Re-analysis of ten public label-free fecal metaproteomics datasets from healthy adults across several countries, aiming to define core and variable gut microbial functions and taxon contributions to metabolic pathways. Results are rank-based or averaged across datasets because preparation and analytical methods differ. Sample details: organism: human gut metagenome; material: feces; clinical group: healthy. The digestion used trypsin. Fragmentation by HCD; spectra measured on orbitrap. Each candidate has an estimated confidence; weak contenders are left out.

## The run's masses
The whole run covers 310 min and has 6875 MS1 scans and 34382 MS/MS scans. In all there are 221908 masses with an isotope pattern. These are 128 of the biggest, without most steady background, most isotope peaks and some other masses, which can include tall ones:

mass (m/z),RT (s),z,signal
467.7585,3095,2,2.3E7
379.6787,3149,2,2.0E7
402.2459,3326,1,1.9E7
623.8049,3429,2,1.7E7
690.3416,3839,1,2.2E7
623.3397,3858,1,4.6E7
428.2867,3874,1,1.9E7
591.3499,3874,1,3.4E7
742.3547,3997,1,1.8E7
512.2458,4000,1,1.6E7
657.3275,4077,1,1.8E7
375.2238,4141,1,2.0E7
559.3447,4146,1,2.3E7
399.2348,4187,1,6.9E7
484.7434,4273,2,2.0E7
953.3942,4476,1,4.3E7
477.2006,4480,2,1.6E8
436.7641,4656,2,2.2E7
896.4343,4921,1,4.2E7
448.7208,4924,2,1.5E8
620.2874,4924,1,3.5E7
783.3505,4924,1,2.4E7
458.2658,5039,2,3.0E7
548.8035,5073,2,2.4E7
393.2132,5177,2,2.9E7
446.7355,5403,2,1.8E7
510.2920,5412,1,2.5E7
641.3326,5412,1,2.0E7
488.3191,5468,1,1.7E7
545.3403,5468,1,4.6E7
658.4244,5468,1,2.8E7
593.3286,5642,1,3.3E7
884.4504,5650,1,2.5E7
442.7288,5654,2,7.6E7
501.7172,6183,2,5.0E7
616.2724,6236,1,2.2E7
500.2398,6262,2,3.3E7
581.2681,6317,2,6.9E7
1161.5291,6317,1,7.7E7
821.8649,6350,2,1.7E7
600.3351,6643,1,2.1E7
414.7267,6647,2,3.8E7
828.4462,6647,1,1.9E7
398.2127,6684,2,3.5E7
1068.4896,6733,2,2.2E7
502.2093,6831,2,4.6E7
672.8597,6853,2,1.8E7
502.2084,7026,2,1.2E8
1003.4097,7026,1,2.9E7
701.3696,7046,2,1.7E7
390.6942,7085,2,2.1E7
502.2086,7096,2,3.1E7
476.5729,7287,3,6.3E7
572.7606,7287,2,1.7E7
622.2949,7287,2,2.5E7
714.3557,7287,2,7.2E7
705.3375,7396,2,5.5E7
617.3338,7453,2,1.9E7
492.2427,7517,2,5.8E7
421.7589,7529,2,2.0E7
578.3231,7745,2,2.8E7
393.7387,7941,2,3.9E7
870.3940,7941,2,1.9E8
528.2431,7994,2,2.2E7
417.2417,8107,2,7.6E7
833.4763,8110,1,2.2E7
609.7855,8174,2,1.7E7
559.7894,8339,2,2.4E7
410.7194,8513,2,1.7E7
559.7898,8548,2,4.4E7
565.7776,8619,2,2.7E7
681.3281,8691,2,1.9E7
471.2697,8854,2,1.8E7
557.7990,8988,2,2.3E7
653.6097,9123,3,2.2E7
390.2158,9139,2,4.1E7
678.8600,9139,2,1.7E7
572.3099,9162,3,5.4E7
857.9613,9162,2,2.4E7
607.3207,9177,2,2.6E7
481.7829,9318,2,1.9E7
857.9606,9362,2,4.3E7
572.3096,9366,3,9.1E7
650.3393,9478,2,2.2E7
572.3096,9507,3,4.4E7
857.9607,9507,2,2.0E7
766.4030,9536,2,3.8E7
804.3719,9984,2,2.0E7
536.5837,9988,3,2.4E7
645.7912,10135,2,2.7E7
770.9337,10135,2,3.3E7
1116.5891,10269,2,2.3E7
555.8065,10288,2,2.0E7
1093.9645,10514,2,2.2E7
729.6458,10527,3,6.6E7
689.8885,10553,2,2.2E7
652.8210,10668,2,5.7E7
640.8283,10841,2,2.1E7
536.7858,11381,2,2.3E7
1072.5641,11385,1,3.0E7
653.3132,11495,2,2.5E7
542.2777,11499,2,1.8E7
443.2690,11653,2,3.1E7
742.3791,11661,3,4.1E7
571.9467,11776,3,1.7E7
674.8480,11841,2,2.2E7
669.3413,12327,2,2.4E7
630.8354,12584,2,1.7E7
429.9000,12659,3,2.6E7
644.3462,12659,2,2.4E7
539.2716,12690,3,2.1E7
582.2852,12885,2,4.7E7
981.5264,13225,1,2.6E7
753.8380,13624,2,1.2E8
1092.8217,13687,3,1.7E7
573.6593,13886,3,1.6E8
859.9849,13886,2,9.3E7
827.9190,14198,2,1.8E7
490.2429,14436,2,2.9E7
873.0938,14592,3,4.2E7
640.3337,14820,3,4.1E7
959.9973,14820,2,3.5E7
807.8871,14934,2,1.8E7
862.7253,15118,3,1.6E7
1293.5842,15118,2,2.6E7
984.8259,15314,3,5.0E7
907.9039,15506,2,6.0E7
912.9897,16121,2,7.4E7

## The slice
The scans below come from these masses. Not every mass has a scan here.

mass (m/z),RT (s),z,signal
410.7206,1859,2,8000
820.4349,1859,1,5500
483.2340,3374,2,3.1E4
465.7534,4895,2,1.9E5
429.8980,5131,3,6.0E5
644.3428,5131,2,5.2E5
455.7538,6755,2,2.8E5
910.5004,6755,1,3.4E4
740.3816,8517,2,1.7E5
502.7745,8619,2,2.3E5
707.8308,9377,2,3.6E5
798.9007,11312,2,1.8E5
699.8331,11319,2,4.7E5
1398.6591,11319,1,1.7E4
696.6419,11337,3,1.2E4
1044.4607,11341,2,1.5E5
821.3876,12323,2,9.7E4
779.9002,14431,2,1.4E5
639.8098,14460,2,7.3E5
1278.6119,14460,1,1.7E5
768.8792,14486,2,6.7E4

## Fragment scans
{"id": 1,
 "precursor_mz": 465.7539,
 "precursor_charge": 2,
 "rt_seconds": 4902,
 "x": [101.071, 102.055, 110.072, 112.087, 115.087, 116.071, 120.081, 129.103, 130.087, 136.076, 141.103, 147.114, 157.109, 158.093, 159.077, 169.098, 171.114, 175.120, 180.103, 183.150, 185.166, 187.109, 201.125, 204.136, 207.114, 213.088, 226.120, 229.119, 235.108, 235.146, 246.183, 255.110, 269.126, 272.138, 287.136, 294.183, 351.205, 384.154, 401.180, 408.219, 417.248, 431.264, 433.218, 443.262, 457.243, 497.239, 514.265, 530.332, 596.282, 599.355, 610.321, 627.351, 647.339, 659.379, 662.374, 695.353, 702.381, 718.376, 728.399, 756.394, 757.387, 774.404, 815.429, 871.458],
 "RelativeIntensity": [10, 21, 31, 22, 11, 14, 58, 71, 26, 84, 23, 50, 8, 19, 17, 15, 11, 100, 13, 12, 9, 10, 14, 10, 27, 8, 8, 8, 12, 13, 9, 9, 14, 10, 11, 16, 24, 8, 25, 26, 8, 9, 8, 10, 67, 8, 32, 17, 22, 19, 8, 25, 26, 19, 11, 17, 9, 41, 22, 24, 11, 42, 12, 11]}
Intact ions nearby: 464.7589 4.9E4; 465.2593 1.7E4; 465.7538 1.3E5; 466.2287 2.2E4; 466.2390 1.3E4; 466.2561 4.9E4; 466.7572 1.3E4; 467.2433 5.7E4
Rank 1: RDELLER
How sure: toss-up
Other candidates: RDEILER, toss-up
The sequence fits with Ile and with Leu.
What each peak is under the best match: 102.055 (Imm-E), 112.087 (Imm-R-NH3), 157.109 (y1-H2O), 158.093 (y1-NH3), 175.120 (y1), 255.110 (b2-NH3), 272.138 (b2), 287.136 (y2-NH3), 384.154 (b3-NH3), 401.180 (b3), 417.248 (y3), 457.243 (p-NH3++), 497.239 (b4-NH3), 514.265 (b4), 530.332 (y4), 599.355 (a5), 610.321 (b5-NH3), 627.351 (b5), 659.379 (y5), 728.399 (a6), 756.394 (b6), 774.404 (y6)
Likely co-fragmented peptide: LPATDGQVK, charge 2, m/z 464.76; its peaks: 147.114 (y1), 246.183 (y2), 431.264 (y4), 647.339 (y6), 718.376 (y7), 815.429 (y8)

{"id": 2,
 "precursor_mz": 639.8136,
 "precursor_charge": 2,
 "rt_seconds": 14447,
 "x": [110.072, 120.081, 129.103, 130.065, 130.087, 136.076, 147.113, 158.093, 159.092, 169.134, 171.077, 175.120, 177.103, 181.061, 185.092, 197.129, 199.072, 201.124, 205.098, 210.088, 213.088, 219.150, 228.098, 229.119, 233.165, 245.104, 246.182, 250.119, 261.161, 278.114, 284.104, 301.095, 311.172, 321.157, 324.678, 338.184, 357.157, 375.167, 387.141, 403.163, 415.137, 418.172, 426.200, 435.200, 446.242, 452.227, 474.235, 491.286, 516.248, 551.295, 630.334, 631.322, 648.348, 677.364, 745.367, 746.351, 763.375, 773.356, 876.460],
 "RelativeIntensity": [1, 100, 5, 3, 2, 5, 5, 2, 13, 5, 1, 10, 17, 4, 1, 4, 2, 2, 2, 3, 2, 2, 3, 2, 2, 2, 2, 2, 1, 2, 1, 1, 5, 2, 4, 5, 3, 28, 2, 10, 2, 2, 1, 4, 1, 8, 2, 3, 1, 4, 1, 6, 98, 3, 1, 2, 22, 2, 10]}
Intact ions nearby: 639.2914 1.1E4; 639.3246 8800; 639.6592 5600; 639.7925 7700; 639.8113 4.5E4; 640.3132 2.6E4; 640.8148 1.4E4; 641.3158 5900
Rank 1: [-17.0265]-QSGFLDPVNYR
How sure: near certain
What each peak is: 120.081 (Imm-F), 136.076 (Imm-Y), 158.093 (y1-NH3), 169.134 (PV-CO internal), 171.077 (a2), 175.120 (y1), 177.103 (GF-CO internal), 181.061 (b2-H2O), 185.092 (DP-CO internal), 197.129 (PV internal), 199.072 (b2), 201.124 (LD-CO internal), 205.098 (GF internal), 213.088 (DP internal), 228.098 (a3), 229.119 (LD internal), 233.165 (FL-CO internal), 250.119 (NY-CO internal), 261.161 (FL internal), 278.114 (NY internal), 311.172 (PVN internal), 321.157 (y2-NH3), 324.678 (y5++), 338.184 (y2), 375.167 (a4), 403.163 (b4), 426.200 (DPVN internal), 435.200 (y3-NH3), 452.227 (y3), 474.235 (PVNY internal), 516.248 (b5), 551.295 (y4), 631.322 (y5-NH3), 648.348 (y5), 745.367 (y6-H2O), 746.351 (y6-NH3), 763.375 (y6), 876.460 (y7)

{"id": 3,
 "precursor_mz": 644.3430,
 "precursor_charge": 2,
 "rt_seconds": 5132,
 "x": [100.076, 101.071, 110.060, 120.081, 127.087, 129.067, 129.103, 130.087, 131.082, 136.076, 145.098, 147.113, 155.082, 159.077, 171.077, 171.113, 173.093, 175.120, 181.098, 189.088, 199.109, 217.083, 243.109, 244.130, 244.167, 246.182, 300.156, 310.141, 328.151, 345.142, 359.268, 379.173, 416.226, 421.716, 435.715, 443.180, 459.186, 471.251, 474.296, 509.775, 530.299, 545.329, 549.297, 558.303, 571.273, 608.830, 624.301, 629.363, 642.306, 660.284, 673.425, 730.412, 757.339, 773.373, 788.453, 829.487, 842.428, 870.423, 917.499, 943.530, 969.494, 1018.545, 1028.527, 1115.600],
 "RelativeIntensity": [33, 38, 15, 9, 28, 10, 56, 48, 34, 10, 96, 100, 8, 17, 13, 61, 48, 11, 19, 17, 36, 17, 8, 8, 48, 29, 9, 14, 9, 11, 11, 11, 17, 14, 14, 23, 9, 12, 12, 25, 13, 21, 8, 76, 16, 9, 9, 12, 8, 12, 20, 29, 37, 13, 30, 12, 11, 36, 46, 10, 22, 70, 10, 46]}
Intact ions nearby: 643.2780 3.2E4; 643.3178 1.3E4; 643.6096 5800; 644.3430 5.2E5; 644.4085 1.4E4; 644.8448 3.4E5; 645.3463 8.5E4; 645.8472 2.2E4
Rank 1: ATPTEDKADLVK
How sure: near certain
What each peak is: 129.103 (y1-H2O), 130.087 (y1-NH3), 145.098 (a2), 147.113 (y1), 155.082 (b2-H2O), 171.113 (TP-CO internal), 173.093 (b2), 181.098 (TP-H2O internal), 199.109 (TP internal), 244.130 (DK internal), 246.182 (y2), 300.156 (TPT internal), 310.141 (PTE-H2O internal), 328.151 (PTE internal), 359.268 (y3), 443.180 (PTED internal), 474.296 (y4), 509.775 (y9++), 545.329 (y5), 549.297 (y10-H2O++), 558.303 (y10++), 571.273 (PTEDK internal), 608.830 (y11++), 673.425 (y6), 788.453 (y7), 917.499 (y8), 1018.545 (y9), 1115.600 (y10)

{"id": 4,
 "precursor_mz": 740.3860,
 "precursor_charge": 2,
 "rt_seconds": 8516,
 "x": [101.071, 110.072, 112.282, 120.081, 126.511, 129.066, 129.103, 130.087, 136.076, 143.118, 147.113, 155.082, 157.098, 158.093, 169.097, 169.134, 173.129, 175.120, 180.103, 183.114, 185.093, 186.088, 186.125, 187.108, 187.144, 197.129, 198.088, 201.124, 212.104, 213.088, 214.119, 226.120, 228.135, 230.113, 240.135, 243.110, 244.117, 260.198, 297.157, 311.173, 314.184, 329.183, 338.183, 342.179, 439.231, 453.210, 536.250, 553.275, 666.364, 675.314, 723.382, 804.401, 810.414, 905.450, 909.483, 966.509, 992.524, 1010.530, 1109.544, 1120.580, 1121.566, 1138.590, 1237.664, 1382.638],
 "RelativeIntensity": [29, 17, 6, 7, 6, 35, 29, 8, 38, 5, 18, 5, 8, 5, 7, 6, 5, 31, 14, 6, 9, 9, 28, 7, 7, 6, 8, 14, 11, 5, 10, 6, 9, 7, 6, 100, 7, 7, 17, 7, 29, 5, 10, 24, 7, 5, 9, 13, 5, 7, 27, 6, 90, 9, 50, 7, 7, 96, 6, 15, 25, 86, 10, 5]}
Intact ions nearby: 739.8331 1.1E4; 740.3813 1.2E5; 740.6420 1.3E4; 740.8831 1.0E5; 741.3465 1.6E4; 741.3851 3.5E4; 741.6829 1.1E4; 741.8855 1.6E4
Rank 1: GANVQTVSGLNTYR
How sure: near certain
What each peak is: 101.071 (a2), 129.066 (b2), 136.076 (Imm-Y), 158.093 (y1-NH3), 169.097 (VS-H2O internal), 173.129 (TV-CO internal), 175.120 (y1), 183.114 (TV-H2O internal), 186.088 (AN internal), 186.125 (NV-CO internal), 187.108 (VS internal), 201.124 (TV internal), 212.104 (QT-H2O internal), 214.119 (NV internal), 228.135 (VQ internal), 230.113 (QT internal), 243.110 (b3), 311.173 (VQT-H2O internal), 314.184 (a4), 329.183 (VQT internal), 338.183 (y2), 342.179 (b4), 439.231 (y3), 453.210 (b5-NH3), 536.250 (y4-NH3), 553.275 (y4), 666.364 (y5), 723.382 (y6), 810.414 (y7), 909.483 (y8), 992.524 (y9-H2O), 1010.530 (y9), 1120.580 (y10-H2O), 1121.566 (y10-NH3), 1138.590 (y10), 1237.664 (y11)

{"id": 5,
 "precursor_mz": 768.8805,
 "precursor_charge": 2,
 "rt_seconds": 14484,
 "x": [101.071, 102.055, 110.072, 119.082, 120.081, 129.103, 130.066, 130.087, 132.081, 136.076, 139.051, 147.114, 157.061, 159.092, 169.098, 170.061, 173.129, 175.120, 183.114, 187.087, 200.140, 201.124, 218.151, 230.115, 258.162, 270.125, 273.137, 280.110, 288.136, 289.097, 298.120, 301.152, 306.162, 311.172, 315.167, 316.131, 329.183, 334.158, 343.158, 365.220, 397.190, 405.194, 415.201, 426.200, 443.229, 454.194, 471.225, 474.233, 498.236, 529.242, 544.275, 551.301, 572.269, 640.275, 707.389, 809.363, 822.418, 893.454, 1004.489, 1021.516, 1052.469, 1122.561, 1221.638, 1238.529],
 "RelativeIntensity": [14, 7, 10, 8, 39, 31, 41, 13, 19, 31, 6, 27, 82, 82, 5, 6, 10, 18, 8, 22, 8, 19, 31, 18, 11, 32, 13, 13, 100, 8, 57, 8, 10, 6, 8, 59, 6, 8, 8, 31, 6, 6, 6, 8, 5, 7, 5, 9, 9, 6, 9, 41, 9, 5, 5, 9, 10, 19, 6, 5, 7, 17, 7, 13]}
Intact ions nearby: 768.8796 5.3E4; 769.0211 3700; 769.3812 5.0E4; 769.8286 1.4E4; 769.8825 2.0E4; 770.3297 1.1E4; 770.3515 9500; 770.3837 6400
Rank 1: EWVTQAS[+27.9949]GVWFAK
How sure: very likely
What each peak is: 101.071 (Imm-Q), 102.055 (a1), 120.081 (Imm-F), 129.103 (y1-H2O), 130.087 (y1-NH3), 147.114 (y1), 159.092 (Imm-W), 200.140 (y2-H2O), 201.124 (y2-NH3), 218.151 (y2), 230.115 (TQ internal), 288.136 (a2), 298.120 (b2-H2O), 301.152 (TQA internal), 306.162 (WF-CO internal), 311.172 (VTQ-H2O internal), 316.131 (b2), 329.183 (VTQ internal), 334.158 (WF internal), 365.220 (y3), 397.190 (b3-H2O), 405.194 (WFA internal), 415.201 (b3), 498.236 (b4-H2O), 551.301 (y4), 707.389 (y6), 822.418 (y7), 893.454 (y8), 1004.489 (y9-NH3), 1021.516 (y9), 1122.561 (y10), 1221.638 (y11)

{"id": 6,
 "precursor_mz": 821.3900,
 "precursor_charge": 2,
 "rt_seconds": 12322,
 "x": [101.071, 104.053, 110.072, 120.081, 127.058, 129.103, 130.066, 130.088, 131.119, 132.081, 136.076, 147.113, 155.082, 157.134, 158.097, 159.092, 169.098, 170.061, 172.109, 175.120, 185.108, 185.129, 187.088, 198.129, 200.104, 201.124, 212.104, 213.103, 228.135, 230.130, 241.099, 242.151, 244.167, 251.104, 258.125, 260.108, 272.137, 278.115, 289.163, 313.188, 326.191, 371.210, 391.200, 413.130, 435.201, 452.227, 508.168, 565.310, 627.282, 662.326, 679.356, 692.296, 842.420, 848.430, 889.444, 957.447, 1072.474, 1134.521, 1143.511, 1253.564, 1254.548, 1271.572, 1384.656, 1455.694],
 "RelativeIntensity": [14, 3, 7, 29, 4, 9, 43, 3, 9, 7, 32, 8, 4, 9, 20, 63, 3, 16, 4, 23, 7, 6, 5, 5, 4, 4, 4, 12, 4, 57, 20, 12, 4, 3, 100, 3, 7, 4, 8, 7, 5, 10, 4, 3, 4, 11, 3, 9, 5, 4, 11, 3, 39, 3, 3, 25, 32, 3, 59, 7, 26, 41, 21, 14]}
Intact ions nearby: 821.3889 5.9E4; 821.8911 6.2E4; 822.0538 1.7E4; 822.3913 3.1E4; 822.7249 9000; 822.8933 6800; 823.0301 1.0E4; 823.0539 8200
Rank 1: WAIQADDYNLYNR
How sure: near certain
What each peak is: 101.071 (Imm-Q), 136.076 (Imm-Y), 157.134 (AI-CO internal), 159.092 (Imm-W), 172.109 (QA-CO internal), 175.120 (y1), 185.129 (AI internal), 200.104 (QA internal), 228.135 (NL internal), 230.130 (a2), 242.151 (IQ internal), 258.125 (b2), 272.137 (y2-NH3), 278.115 (YN internal), 289.163 (y2), 313.188 (AIQ internal), 371.210 (b3), 391.200 (YNL internal), 435.201 (y3-NH3), 452.227 (y3), 508.168 (DDYN internal), 565.310 (y4), 627.282 (y10-H2O++), 662.326 (y5-NH3), 679.356 (y5), 842.420 (y6), 957.447 (y7), 1072.474 (y8), 1143.511 (y9), 1253.564 (y10-H2O), 1254.548 (y10-NH3), 1271.572 (y10), 1384.656 (y11), 1455.694 (y12)

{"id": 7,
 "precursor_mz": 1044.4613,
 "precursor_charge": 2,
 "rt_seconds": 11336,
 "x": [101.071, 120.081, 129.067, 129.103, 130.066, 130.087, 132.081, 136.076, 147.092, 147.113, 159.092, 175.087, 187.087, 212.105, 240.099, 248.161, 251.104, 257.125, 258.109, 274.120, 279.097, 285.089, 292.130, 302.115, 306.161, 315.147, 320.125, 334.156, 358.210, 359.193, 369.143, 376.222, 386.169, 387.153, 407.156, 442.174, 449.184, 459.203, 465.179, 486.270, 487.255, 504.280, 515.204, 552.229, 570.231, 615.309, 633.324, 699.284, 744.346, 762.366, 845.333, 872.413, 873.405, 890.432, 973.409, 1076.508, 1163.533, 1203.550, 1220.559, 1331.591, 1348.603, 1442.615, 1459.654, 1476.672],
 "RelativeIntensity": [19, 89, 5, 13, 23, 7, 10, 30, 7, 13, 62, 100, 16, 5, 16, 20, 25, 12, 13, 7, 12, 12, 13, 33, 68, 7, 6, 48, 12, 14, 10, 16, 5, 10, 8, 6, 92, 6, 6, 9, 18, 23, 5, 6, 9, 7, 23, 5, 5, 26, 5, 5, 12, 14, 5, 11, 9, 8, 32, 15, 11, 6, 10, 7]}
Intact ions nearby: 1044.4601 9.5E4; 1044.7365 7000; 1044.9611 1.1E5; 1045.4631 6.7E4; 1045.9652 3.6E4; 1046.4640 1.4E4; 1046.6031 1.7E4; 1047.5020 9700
Rank 1: FWDYQQGSWQEEQQTK
How sure: near certain
What each peak is: 101.071 (Imm-Q), 120.081 (Imm-F), 129.103 (y1-H2O), 130.087 (y1-NH3), 136.076 (Imm-Y), 147.113 (y1), 159.092 (Imm-W), 240.099 (QE-H2O internal), 248.161 (y2), 251.104 (DY-CO internal), 257.125 (QQ internal), 258.109 (QE internal), 274.120 (SW internal), 279.097 (DY internal), 292.130 (YQ internal), 302.115 (WD internal), 306.161 (a2), 315.147 (WQ internal), 334.156 (b2), 358.210 (y3-H2O), 359.193 (y3-NH3), 369.143 (QEE-H2O internal), 376.222 (y3), 386.169 (EQQ internal), 387.153 (QEE internal), 407.156 (DYQ internal), 449.184 (b3), 459.203 (QGSW internal), 465.179 (WDY internal), 486.270 (y4-H2O), 487.255 (y4-NH3), 504.280 (y4), 615.309 (y5-H2O), 633.324 (y5), 762.366 (y6), 872.413 (y7-H2O), 873.405 (y7-NH3), 890.432 (y7), 1076.508 (y8), 1163.533 (y9), 1220.559 (y10), 1331.591 (y11-NH3), 1348.603 (y11), 1459.654 (y12-NH3), 1476.672 (y12)

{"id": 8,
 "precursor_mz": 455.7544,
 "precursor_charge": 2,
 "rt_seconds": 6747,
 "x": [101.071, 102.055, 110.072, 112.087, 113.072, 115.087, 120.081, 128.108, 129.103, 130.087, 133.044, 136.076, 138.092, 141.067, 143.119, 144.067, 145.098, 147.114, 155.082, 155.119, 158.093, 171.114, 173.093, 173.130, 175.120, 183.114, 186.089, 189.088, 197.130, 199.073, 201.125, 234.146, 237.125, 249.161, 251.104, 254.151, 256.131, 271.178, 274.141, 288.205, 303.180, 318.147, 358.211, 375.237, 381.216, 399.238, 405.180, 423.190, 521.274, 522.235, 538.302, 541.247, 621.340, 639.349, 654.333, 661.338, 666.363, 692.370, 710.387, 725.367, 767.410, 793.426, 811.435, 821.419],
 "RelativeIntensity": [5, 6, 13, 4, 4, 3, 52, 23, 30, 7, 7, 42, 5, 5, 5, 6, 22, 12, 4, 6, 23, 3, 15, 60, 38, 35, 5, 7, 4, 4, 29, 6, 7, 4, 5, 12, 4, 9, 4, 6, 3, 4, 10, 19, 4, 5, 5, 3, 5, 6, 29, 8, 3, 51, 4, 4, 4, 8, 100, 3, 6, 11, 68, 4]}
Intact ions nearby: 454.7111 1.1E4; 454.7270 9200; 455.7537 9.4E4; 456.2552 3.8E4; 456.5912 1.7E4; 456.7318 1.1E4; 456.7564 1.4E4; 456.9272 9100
Rank 1: VTATYSLR
How sure: near certain
What each peak is: 112.087 (Imm-R-NH3), 136.076 (Imm-Y), 145.098 (TA-CO internal), 155.082 (TA-H2O internal), 158.093 (y1-NH3), 173.093 (TA internal), 173.130 (a2), 175.120 (y1), 183.114 (b2-H2O), 201.125 (b2), 251.104 (YS internal), 254.151 (b3-H2O), 256.131 (TAT-H2O internal), 271.178 (y2-NH3), 274.141 (TAT internal), 288.205 (y2), 358.211 (y3-NH3), 375.237 (y3), 423.190 (ATYS internal), 521.274 (y4-NH3), 538.302 (y4), 621.340 (y5-H2O), 639.349 (y5), 692.370 (y6-H2O), 710.387 (y6), 793.426 (y7-H2O), 811.435 (y7)

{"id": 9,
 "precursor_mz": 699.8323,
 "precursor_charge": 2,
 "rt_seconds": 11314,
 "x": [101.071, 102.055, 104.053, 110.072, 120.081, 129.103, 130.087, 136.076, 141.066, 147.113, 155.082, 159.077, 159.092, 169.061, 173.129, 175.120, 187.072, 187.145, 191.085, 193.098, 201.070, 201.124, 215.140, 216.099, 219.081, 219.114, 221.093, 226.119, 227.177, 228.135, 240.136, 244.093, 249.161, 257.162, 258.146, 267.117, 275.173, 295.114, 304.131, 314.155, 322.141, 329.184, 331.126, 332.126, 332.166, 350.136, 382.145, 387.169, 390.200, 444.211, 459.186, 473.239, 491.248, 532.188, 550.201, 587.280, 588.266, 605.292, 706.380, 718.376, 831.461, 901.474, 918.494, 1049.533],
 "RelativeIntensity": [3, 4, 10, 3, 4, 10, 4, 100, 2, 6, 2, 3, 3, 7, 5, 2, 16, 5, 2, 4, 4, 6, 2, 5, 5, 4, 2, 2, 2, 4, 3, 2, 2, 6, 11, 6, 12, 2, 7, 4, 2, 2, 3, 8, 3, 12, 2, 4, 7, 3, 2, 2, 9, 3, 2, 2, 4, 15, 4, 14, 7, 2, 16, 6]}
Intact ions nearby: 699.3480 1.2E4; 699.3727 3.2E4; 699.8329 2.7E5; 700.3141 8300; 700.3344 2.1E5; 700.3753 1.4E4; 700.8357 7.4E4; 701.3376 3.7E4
Rank 1: EGYMSLLNTDQK
How sure: near certain
What each peak is: 101.071 (Imm-Q), 102.055 (a1), 104.053 (Imm-M), 129.103 (y1-H2O), 130.087 (y1-NH3), 136.076 (Imm-Y), 147.113 (y1), 159.077 (a2), 169.061 (b2-H2O), 173.129 (SL-CO internal), 187.072 (b2), 191.085 (MS-CO internal), 193.098 (GY-CO internal), 201.070 (MS-H2O internal), 201.124 (SL internal), 216.099 (NT internal), 219.081 (MS internal), 221.093 (GY internal), 227.177 (LL internal), 228.135 (LN internal), 244.093 (DQ internal), 257.162 (y2-H2O), 258.146 (y2-NH3), 267.117 (YM-CO internal), 275.173 (y2), 295.114 (YM internal), 314.155 (MSL-H2O internal), 322.141 (a3), 329.184 (LNT internal), 331.126 (NTD internal), 332.126 (b3-H2O), 332.166 (MSL internal), 350.136 (b3), 382.145 (YMS internal), 390.200 (y3), 444.211 (LNTD internal), 459.186 (NTDQ internal), 473.239 (y4-H2O), 491.248 (y4), 550.201 (b5-H2O), 587.280 (y5-H2O), 588.266 (y5-NH3), 605.292 (y5), 718.376 (y6), 831.461 (y7), 901.474 (y8-NH3), 918.494 (y8), 1049.533 (y9)

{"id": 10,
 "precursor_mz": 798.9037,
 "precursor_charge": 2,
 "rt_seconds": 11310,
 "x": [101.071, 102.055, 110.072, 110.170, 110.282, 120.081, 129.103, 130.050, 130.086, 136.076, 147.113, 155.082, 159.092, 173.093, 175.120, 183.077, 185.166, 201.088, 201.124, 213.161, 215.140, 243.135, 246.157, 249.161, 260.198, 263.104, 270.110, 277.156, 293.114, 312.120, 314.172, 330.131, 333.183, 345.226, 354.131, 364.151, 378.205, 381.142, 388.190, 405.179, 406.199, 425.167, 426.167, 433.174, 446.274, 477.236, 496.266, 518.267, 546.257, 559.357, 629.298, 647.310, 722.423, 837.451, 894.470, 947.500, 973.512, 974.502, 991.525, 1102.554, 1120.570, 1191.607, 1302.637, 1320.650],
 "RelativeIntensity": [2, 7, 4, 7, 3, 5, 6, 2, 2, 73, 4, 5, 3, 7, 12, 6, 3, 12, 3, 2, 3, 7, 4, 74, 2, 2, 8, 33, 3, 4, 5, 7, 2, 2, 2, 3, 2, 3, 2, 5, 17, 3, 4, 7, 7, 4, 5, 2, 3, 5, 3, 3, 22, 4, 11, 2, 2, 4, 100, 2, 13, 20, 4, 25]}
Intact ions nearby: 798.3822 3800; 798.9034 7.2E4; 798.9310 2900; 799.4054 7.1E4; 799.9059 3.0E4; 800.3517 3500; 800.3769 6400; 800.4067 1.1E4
Rank 1: YLEAEPGDYITVAR
How sure: near certain
What each peak is: 102.055 (Imm-E), 136.076 (Imm-Y), 155.082 (PG internal), 173.093 (EA-CO internal), 175.120 (y1), 183.077 (EA-H2O internal), 201.088 (EA internal), 201.124 (TV internal), 215.140 (IT internal), 243.135 (LE internal), 246.157 (y2), 249.161 (a2), 270.110 (PGD internal), 277.156 (b2), 312.120 (EAE-H2O internal), 314.172 (LEA internal), 330.131 (EAE internal), 345.226 (y3), 378.205 (a3), 388.190 (b3-H2O), 406.199 (b3), 433.174 (PGDY internal), 446.274 (y4), 477.236 (b4), 496.266 (y9++), 546.257 (PGDYI internal), 559.357 (y5), 647.310 (PGDYIT internal), 722.423 (y6), 837.451 (y7), 894.470 (y8), 973.512 (y9-H2O), 974.502 (y9-NH3), 991.525 (y9), 1102.554 (y10-H2O), 1120.570 (y10), 1191.607 (y11), 1302.637 (y12-H2O), 1320.650 (y12)

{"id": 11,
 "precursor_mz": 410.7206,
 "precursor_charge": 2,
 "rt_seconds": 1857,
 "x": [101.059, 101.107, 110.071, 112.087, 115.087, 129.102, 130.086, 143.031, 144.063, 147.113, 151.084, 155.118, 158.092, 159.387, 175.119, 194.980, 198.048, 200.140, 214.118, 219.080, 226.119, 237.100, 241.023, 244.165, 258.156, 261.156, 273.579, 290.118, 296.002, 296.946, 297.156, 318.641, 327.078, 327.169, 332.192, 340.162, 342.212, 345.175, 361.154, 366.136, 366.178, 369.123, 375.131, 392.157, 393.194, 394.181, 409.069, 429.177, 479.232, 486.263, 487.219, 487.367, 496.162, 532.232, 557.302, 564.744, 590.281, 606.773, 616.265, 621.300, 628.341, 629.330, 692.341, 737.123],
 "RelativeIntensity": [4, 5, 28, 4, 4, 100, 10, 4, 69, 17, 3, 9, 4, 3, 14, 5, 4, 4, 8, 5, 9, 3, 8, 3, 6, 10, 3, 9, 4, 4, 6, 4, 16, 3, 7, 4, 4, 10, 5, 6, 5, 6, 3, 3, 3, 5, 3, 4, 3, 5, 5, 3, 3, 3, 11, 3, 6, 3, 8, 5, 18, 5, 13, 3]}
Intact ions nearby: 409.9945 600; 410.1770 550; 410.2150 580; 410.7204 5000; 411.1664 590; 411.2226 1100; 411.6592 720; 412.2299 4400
Rank 1: KAAAM[+15.9949]ANK
How sure: very likely
What each peak is: 101.107 (a1), 129.102 (y1-H2O), 130.086 (y1-NH3), 147.113 (y1), 200.140 (b2), 261.156 (y2), 332.192 (y3), 342.212 (b4), 479.232 (y4), 486.263 (y5-CH4SO), 557.302 (y6-CH4SO), 621.300 (y6), 628.341 (y7-CH4SO), 692.341 (y7)

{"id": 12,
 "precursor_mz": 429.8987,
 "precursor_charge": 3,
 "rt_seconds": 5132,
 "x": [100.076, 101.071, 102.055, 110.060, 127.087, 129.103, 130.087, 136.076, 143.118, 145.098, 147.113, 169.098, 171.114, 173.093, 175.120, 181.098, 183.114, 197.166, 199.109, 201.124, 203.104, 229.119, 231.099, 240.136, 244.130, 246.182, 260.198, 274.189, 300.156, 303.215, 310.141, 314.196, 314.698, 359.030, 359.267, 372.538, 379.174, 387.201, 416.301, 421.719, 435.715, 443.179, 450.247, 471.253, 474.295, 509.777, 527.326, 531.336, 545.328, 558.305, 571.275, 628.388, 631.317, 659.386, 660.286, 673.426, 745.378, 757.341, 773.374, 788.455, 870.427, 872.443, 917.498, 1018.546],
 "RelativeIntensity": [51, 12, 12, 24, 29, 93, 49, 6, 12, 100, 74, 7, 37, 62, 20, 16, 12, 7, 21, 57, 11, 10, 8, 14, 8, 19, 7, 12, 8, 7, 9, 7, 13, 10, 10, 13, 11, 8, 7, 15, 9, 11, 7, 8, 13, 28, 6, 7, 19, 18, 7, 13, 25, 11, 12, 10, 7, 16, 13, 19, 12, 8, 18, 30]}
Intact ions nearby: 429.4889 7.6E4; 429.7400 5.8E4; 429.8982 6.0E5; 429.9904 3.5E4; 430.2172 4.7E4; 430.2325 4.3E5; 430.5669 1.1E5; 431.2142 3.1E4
Same neutral mass as scan 3, at another charge and at about the same time. The peaks in common include that scan's y4, y5, y6, y7, y8, y9, y9++ and y10++.
Rank 1: ATPTEDKADLVK
How sure: near certain
What each peak is: 102.055 (Imm-E), 129.103 (y1-H2O), 130.087 (y1-NH3), 145.098 (a2), 147.113 (y1), 173.093 (b2), 246.182 (y2), 300.156 (TPT internal), 359.267 (y3), 372.538 (y10+++), 443.179 (PTED internal), 450.247 (y8-H2O++), 474.295 (y4), 509.777 (y9++), 527.326 (y5-H2O), 545.328 (y5), 558.305 (y10++), 571.275 (PTEDK internal), 673.426 (y6), 788.455 (y7), 917.498 (y8), 1018.546 (y9)

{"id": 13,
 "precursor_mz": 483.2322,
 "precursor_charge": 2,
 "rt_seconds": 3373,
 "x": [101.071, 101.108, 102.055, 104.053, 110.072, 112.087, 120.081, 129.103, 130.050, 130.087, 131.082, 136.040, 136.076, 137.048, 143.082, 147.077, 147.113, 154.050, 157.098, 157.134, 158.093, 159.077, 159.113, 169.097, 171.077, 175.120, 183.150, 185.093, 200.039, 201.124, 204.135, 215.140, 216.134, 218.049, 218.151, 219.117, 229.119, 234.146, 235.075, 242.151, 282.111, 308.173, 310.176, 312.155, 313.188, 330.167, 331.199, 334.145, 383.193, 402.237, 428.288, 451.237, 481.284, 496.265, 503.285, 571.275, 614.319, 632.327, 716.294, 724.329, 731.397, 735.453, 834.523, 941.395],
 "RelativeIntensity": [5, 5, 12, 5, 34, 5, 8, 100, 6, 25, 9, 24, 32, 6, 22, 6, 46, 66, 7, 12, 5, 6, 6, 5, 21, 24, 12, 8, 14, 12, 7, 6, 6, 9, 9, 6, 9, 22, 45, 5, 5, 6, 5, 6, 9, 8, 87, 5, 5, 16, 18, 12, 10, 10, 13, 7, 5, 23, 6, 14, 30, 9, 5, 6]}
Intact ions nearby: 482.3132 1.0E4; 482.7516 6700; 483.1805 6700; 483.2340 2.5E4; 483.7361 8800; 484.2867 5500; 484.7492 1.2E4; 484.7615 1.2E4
Rank 1: SM[+15.9949]VETAPSK
How sure: near certain
What each peak is: 101.108 (Imm-K), 102.055 (Imm-E), 104.053 (Imm-M), 129.103 (y1-H2O), 130.087 (y1-NH3), 147.113 (y1), 171.077 (b2-CH4SO), 216.134 (y2-H2O), 234.146 (y2), 235.075 (b2), 312.155 (VET-H2O internal), 313.188 (y3-H2O), 330.167 (VET internal), 331.199 (y3), 334.145 (b3), 402.237 (y4), 451.237 (p-CH4SO++), 503.285 (y5), 571.275 (b6-CH4SO), 614.319 (y6-H2O), 632.327 (y6), 731.397 (y7)

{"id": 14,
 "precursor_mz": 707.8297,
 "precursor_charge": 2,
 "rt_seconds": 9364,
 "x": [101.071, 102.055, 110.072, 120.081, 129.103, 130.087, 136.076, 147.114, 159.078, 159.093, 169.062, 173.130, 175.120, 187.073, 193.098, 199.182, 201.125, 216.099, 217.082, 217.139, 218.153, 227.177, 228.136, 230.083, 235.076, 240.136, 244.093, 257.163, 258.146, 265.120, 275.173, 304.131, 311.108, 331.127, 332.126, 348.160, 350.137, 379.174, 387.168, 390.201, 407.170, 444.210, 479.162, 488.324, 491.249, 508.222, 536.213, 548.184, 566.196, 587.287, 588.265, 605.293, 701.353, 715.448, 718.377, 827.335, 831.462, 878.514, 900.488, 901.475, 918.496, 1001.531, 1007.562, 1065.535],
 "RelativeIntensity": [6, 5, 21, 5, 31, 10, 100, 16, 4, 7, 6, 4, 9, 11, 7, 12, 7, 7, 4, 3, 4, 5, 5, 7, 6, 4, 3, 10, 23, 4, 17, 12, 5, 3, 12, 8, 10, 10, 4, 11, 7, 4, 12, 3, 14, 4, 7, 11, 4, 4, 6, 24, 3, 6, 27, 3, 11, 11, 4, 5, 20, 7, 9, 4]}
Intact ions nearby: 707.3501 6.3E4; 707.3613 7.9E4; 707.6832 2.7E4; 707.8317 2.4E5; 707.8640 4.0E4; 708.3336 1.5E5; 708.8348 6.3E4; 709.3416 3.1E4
Against scan 9, the neutral mass is about 15.99 Da heavier. The peaks in common include that scan's y1, y2, y3, y4, y5, y6, y7 and y8. Moved by the same mass: that scan's y9 to 1065.535.
Rank 1: EGYM[+15.9949]SLLNTDQK
How sure: near certain
What each peak is: 101.071 (Imm-Q), 102.055 (a1), 129.103 (y1-H2O), 130.087 (y1-NH3), 136.076 (Imm-Y), 147.114 (y1), 159.078 (a2), 169.062 (b2-H2O), 173.130 (SL-CO internal), 187.073 (b2), 199.182 (LL-CO internal), 201.125 (SL internal), 216.099 (NT internal), 217.082 (TD internal), 227.177 (LL internal), 228.136 (LN internal), 235.076 (M[+15.9949]S internal), 244.093 (DQ internal), 257.163 (y2-H2O), 258.146 (y2-NH3), 275.173 (y2), 311.108 (YM[+15.9949] internal), 331.127 (NTD internal), 332.126 (b3-H2O), 348.160 (M[+15.9949]SL internal), 350.137 (b3), 390.201 (y3), 444.210 (LNTD internal), 479.162 (b4-H2O), 491.249 (y4), 566.196 (b5-H2O), 587.287 (y5-H2O), 588.265 (y5-NH3), 605.293 (y5), 701.353 (y6-NH3), 718.377 (y6), 831.462 (y7), 900.488 (y8-H2O), 901.475 (y8-NH3), 918.496 (y8), 1001.531 (y9-CH4SO), 1065.535 (y9)

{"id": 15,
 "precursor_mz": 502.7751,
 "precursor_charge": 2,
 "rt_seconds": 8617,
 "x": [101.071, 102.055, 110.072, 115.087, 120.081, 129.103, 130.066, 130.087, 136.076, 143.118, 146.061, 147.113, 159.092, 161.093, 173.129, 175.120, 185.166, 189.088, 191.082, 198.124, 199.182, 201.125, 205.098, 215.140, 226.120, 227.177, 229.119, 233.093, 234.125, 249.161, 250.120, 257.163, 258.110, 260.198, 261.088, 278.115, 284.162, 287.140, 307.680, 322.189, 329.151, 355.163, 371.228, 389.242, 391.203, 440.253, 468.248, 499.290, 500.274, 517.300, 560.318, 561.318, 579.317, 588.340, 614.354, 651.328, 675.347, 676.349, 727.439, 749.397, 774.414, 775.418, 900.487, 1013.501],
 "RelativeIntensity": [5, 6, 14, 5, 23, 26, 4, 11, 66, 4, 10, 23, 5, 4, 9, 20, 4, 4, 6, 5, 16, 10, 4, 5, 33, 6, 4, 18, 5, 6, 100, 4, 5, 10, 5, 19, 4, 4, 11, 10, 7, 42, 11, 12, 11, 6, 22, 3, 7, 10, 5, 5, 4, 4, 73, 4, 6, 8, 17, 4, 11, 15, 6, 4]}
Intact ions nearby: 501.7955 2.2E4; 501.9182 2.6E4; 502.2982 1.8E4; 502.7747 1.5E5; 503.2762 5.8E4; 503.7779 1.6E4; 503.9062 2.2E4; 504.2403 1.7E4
Rank 1: NYLPQELK
How sure: near certain
What each peak is: 101.071 (Imm-Q), 102.055 (Imm-E), 129.103 (y1-H2O), 130.087 (y1-NH3), 136.076 (Imm-Y), 147.113 (y1), 198.124 (PQ-CO internal), 226.120 (PQ internal), 250.120 (a2), 258.110 (QE internal), 260.198 (y2), 261.088 (b2-NH3), 278.115 (b2), 307.680 (y5++), 355.163 (PQE internal), 371.228 (y3-H2O), 389.242 (y3), 391.203 (b3), 468.248 (LPQE internal), 499.290 (y4-H2O), 500.274 (y4-NH3), 517.300 (y4), 614.354 (y5), 727.439 (y6)

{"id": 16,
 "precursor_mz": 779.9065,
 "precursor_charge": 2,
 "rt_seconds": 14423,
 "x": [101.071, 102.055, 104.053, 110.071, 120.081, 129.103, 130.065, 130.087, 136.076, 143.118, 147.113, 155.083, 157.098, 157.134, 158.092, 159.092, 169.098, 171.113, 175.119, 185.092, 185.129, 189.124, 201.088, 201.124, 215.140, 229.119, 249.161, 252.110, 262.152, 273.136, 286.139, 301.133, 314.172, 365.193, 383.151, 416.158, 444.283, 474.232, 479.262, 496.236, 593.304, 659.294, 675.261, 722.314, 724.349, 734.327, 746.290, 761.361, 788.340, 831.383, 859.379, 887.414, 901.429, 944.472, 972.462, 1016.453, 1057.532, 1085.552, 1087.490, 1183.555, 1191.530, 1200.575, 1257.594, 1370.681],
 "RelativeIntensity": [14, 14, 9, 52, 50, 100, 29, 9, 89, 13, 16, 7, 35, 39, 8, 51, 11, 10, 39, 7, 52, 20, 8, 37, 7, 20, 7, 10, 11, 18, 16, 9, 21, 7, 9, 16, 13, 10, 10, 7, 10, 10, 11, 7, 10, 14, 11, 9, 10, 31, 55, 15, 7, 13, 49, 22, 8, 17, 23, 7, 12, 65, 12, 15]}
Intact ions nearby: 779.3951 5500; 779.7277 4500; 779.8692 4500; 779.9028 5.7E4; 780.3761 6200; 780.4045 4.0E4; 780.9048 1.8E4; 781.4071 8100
Rank 1: IAEYMNHLIDIGVA
How sure: near certain
What each peak is: 102.055 (Imm-E), 104.053 (Imm-M), 110.071 (Imm-H), 136.076 (Imm-Y), 157.134 (a2), 171.113 (y2-H2O), 185.129 (b2), 189.124 (y2), 286.139 (DIG internal), 314.172 (b3), 365.193 (NHL internal), 383.151 (MNH internal), 479.262 (HLID internal), 496.236 (MNHL internal), 722.314 (b6), 831.383 (a7), 859.379 (b7), 944.472 (a8), 972.462 (b8), 1085.552 (b9), 1183.555 (b10-NH3), 1200.575 (b10), 1370.681 (b12)

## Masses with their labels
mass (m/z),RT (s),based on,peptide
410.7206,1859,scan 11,KAAAM[+15.9949]ANK
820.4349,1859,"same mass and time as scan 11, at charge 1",KAAAM[+15.9949]ANK
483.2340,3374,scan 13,SM[+15.9949]VETAPSK
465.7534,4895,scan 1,RDELLER (I or L uncertain)
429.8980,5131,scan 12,ATPTEDKADLVK
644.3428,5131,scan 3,ATPTEDKADLVK
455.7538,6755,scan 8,VTATYSLR
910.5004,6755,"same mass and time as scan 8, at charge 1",VTATYSLR
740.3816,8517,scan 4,GANVQTVSGLNTYR
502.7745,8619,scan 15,NYLPQELK
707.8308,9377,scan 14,EGYM[+15.9949]SLLNTDQK
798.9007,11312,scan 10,YLEAEPGDYITVAR
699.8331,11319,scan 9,EGYMSLLNTDQK
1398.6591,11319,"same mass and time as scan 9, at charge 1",EGYMSLLNTDQK
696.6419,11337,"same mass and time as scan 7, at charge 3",FWDYQQGSWQEEQQTK
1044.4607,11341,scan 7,FWDYQQGSWQEEQQTK
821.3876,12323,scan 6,WAIQADDYNLYNR
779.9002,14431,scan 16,IAEYMNHLIDIGVA
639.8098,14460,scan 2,[-17.0265]-QSGFLDPVNYR
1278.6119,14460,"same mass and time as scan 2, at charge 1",[-17.0265]-QSGFLDPVNYR
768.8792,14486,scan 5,EWVTQAS[+27.9949]GVWFAK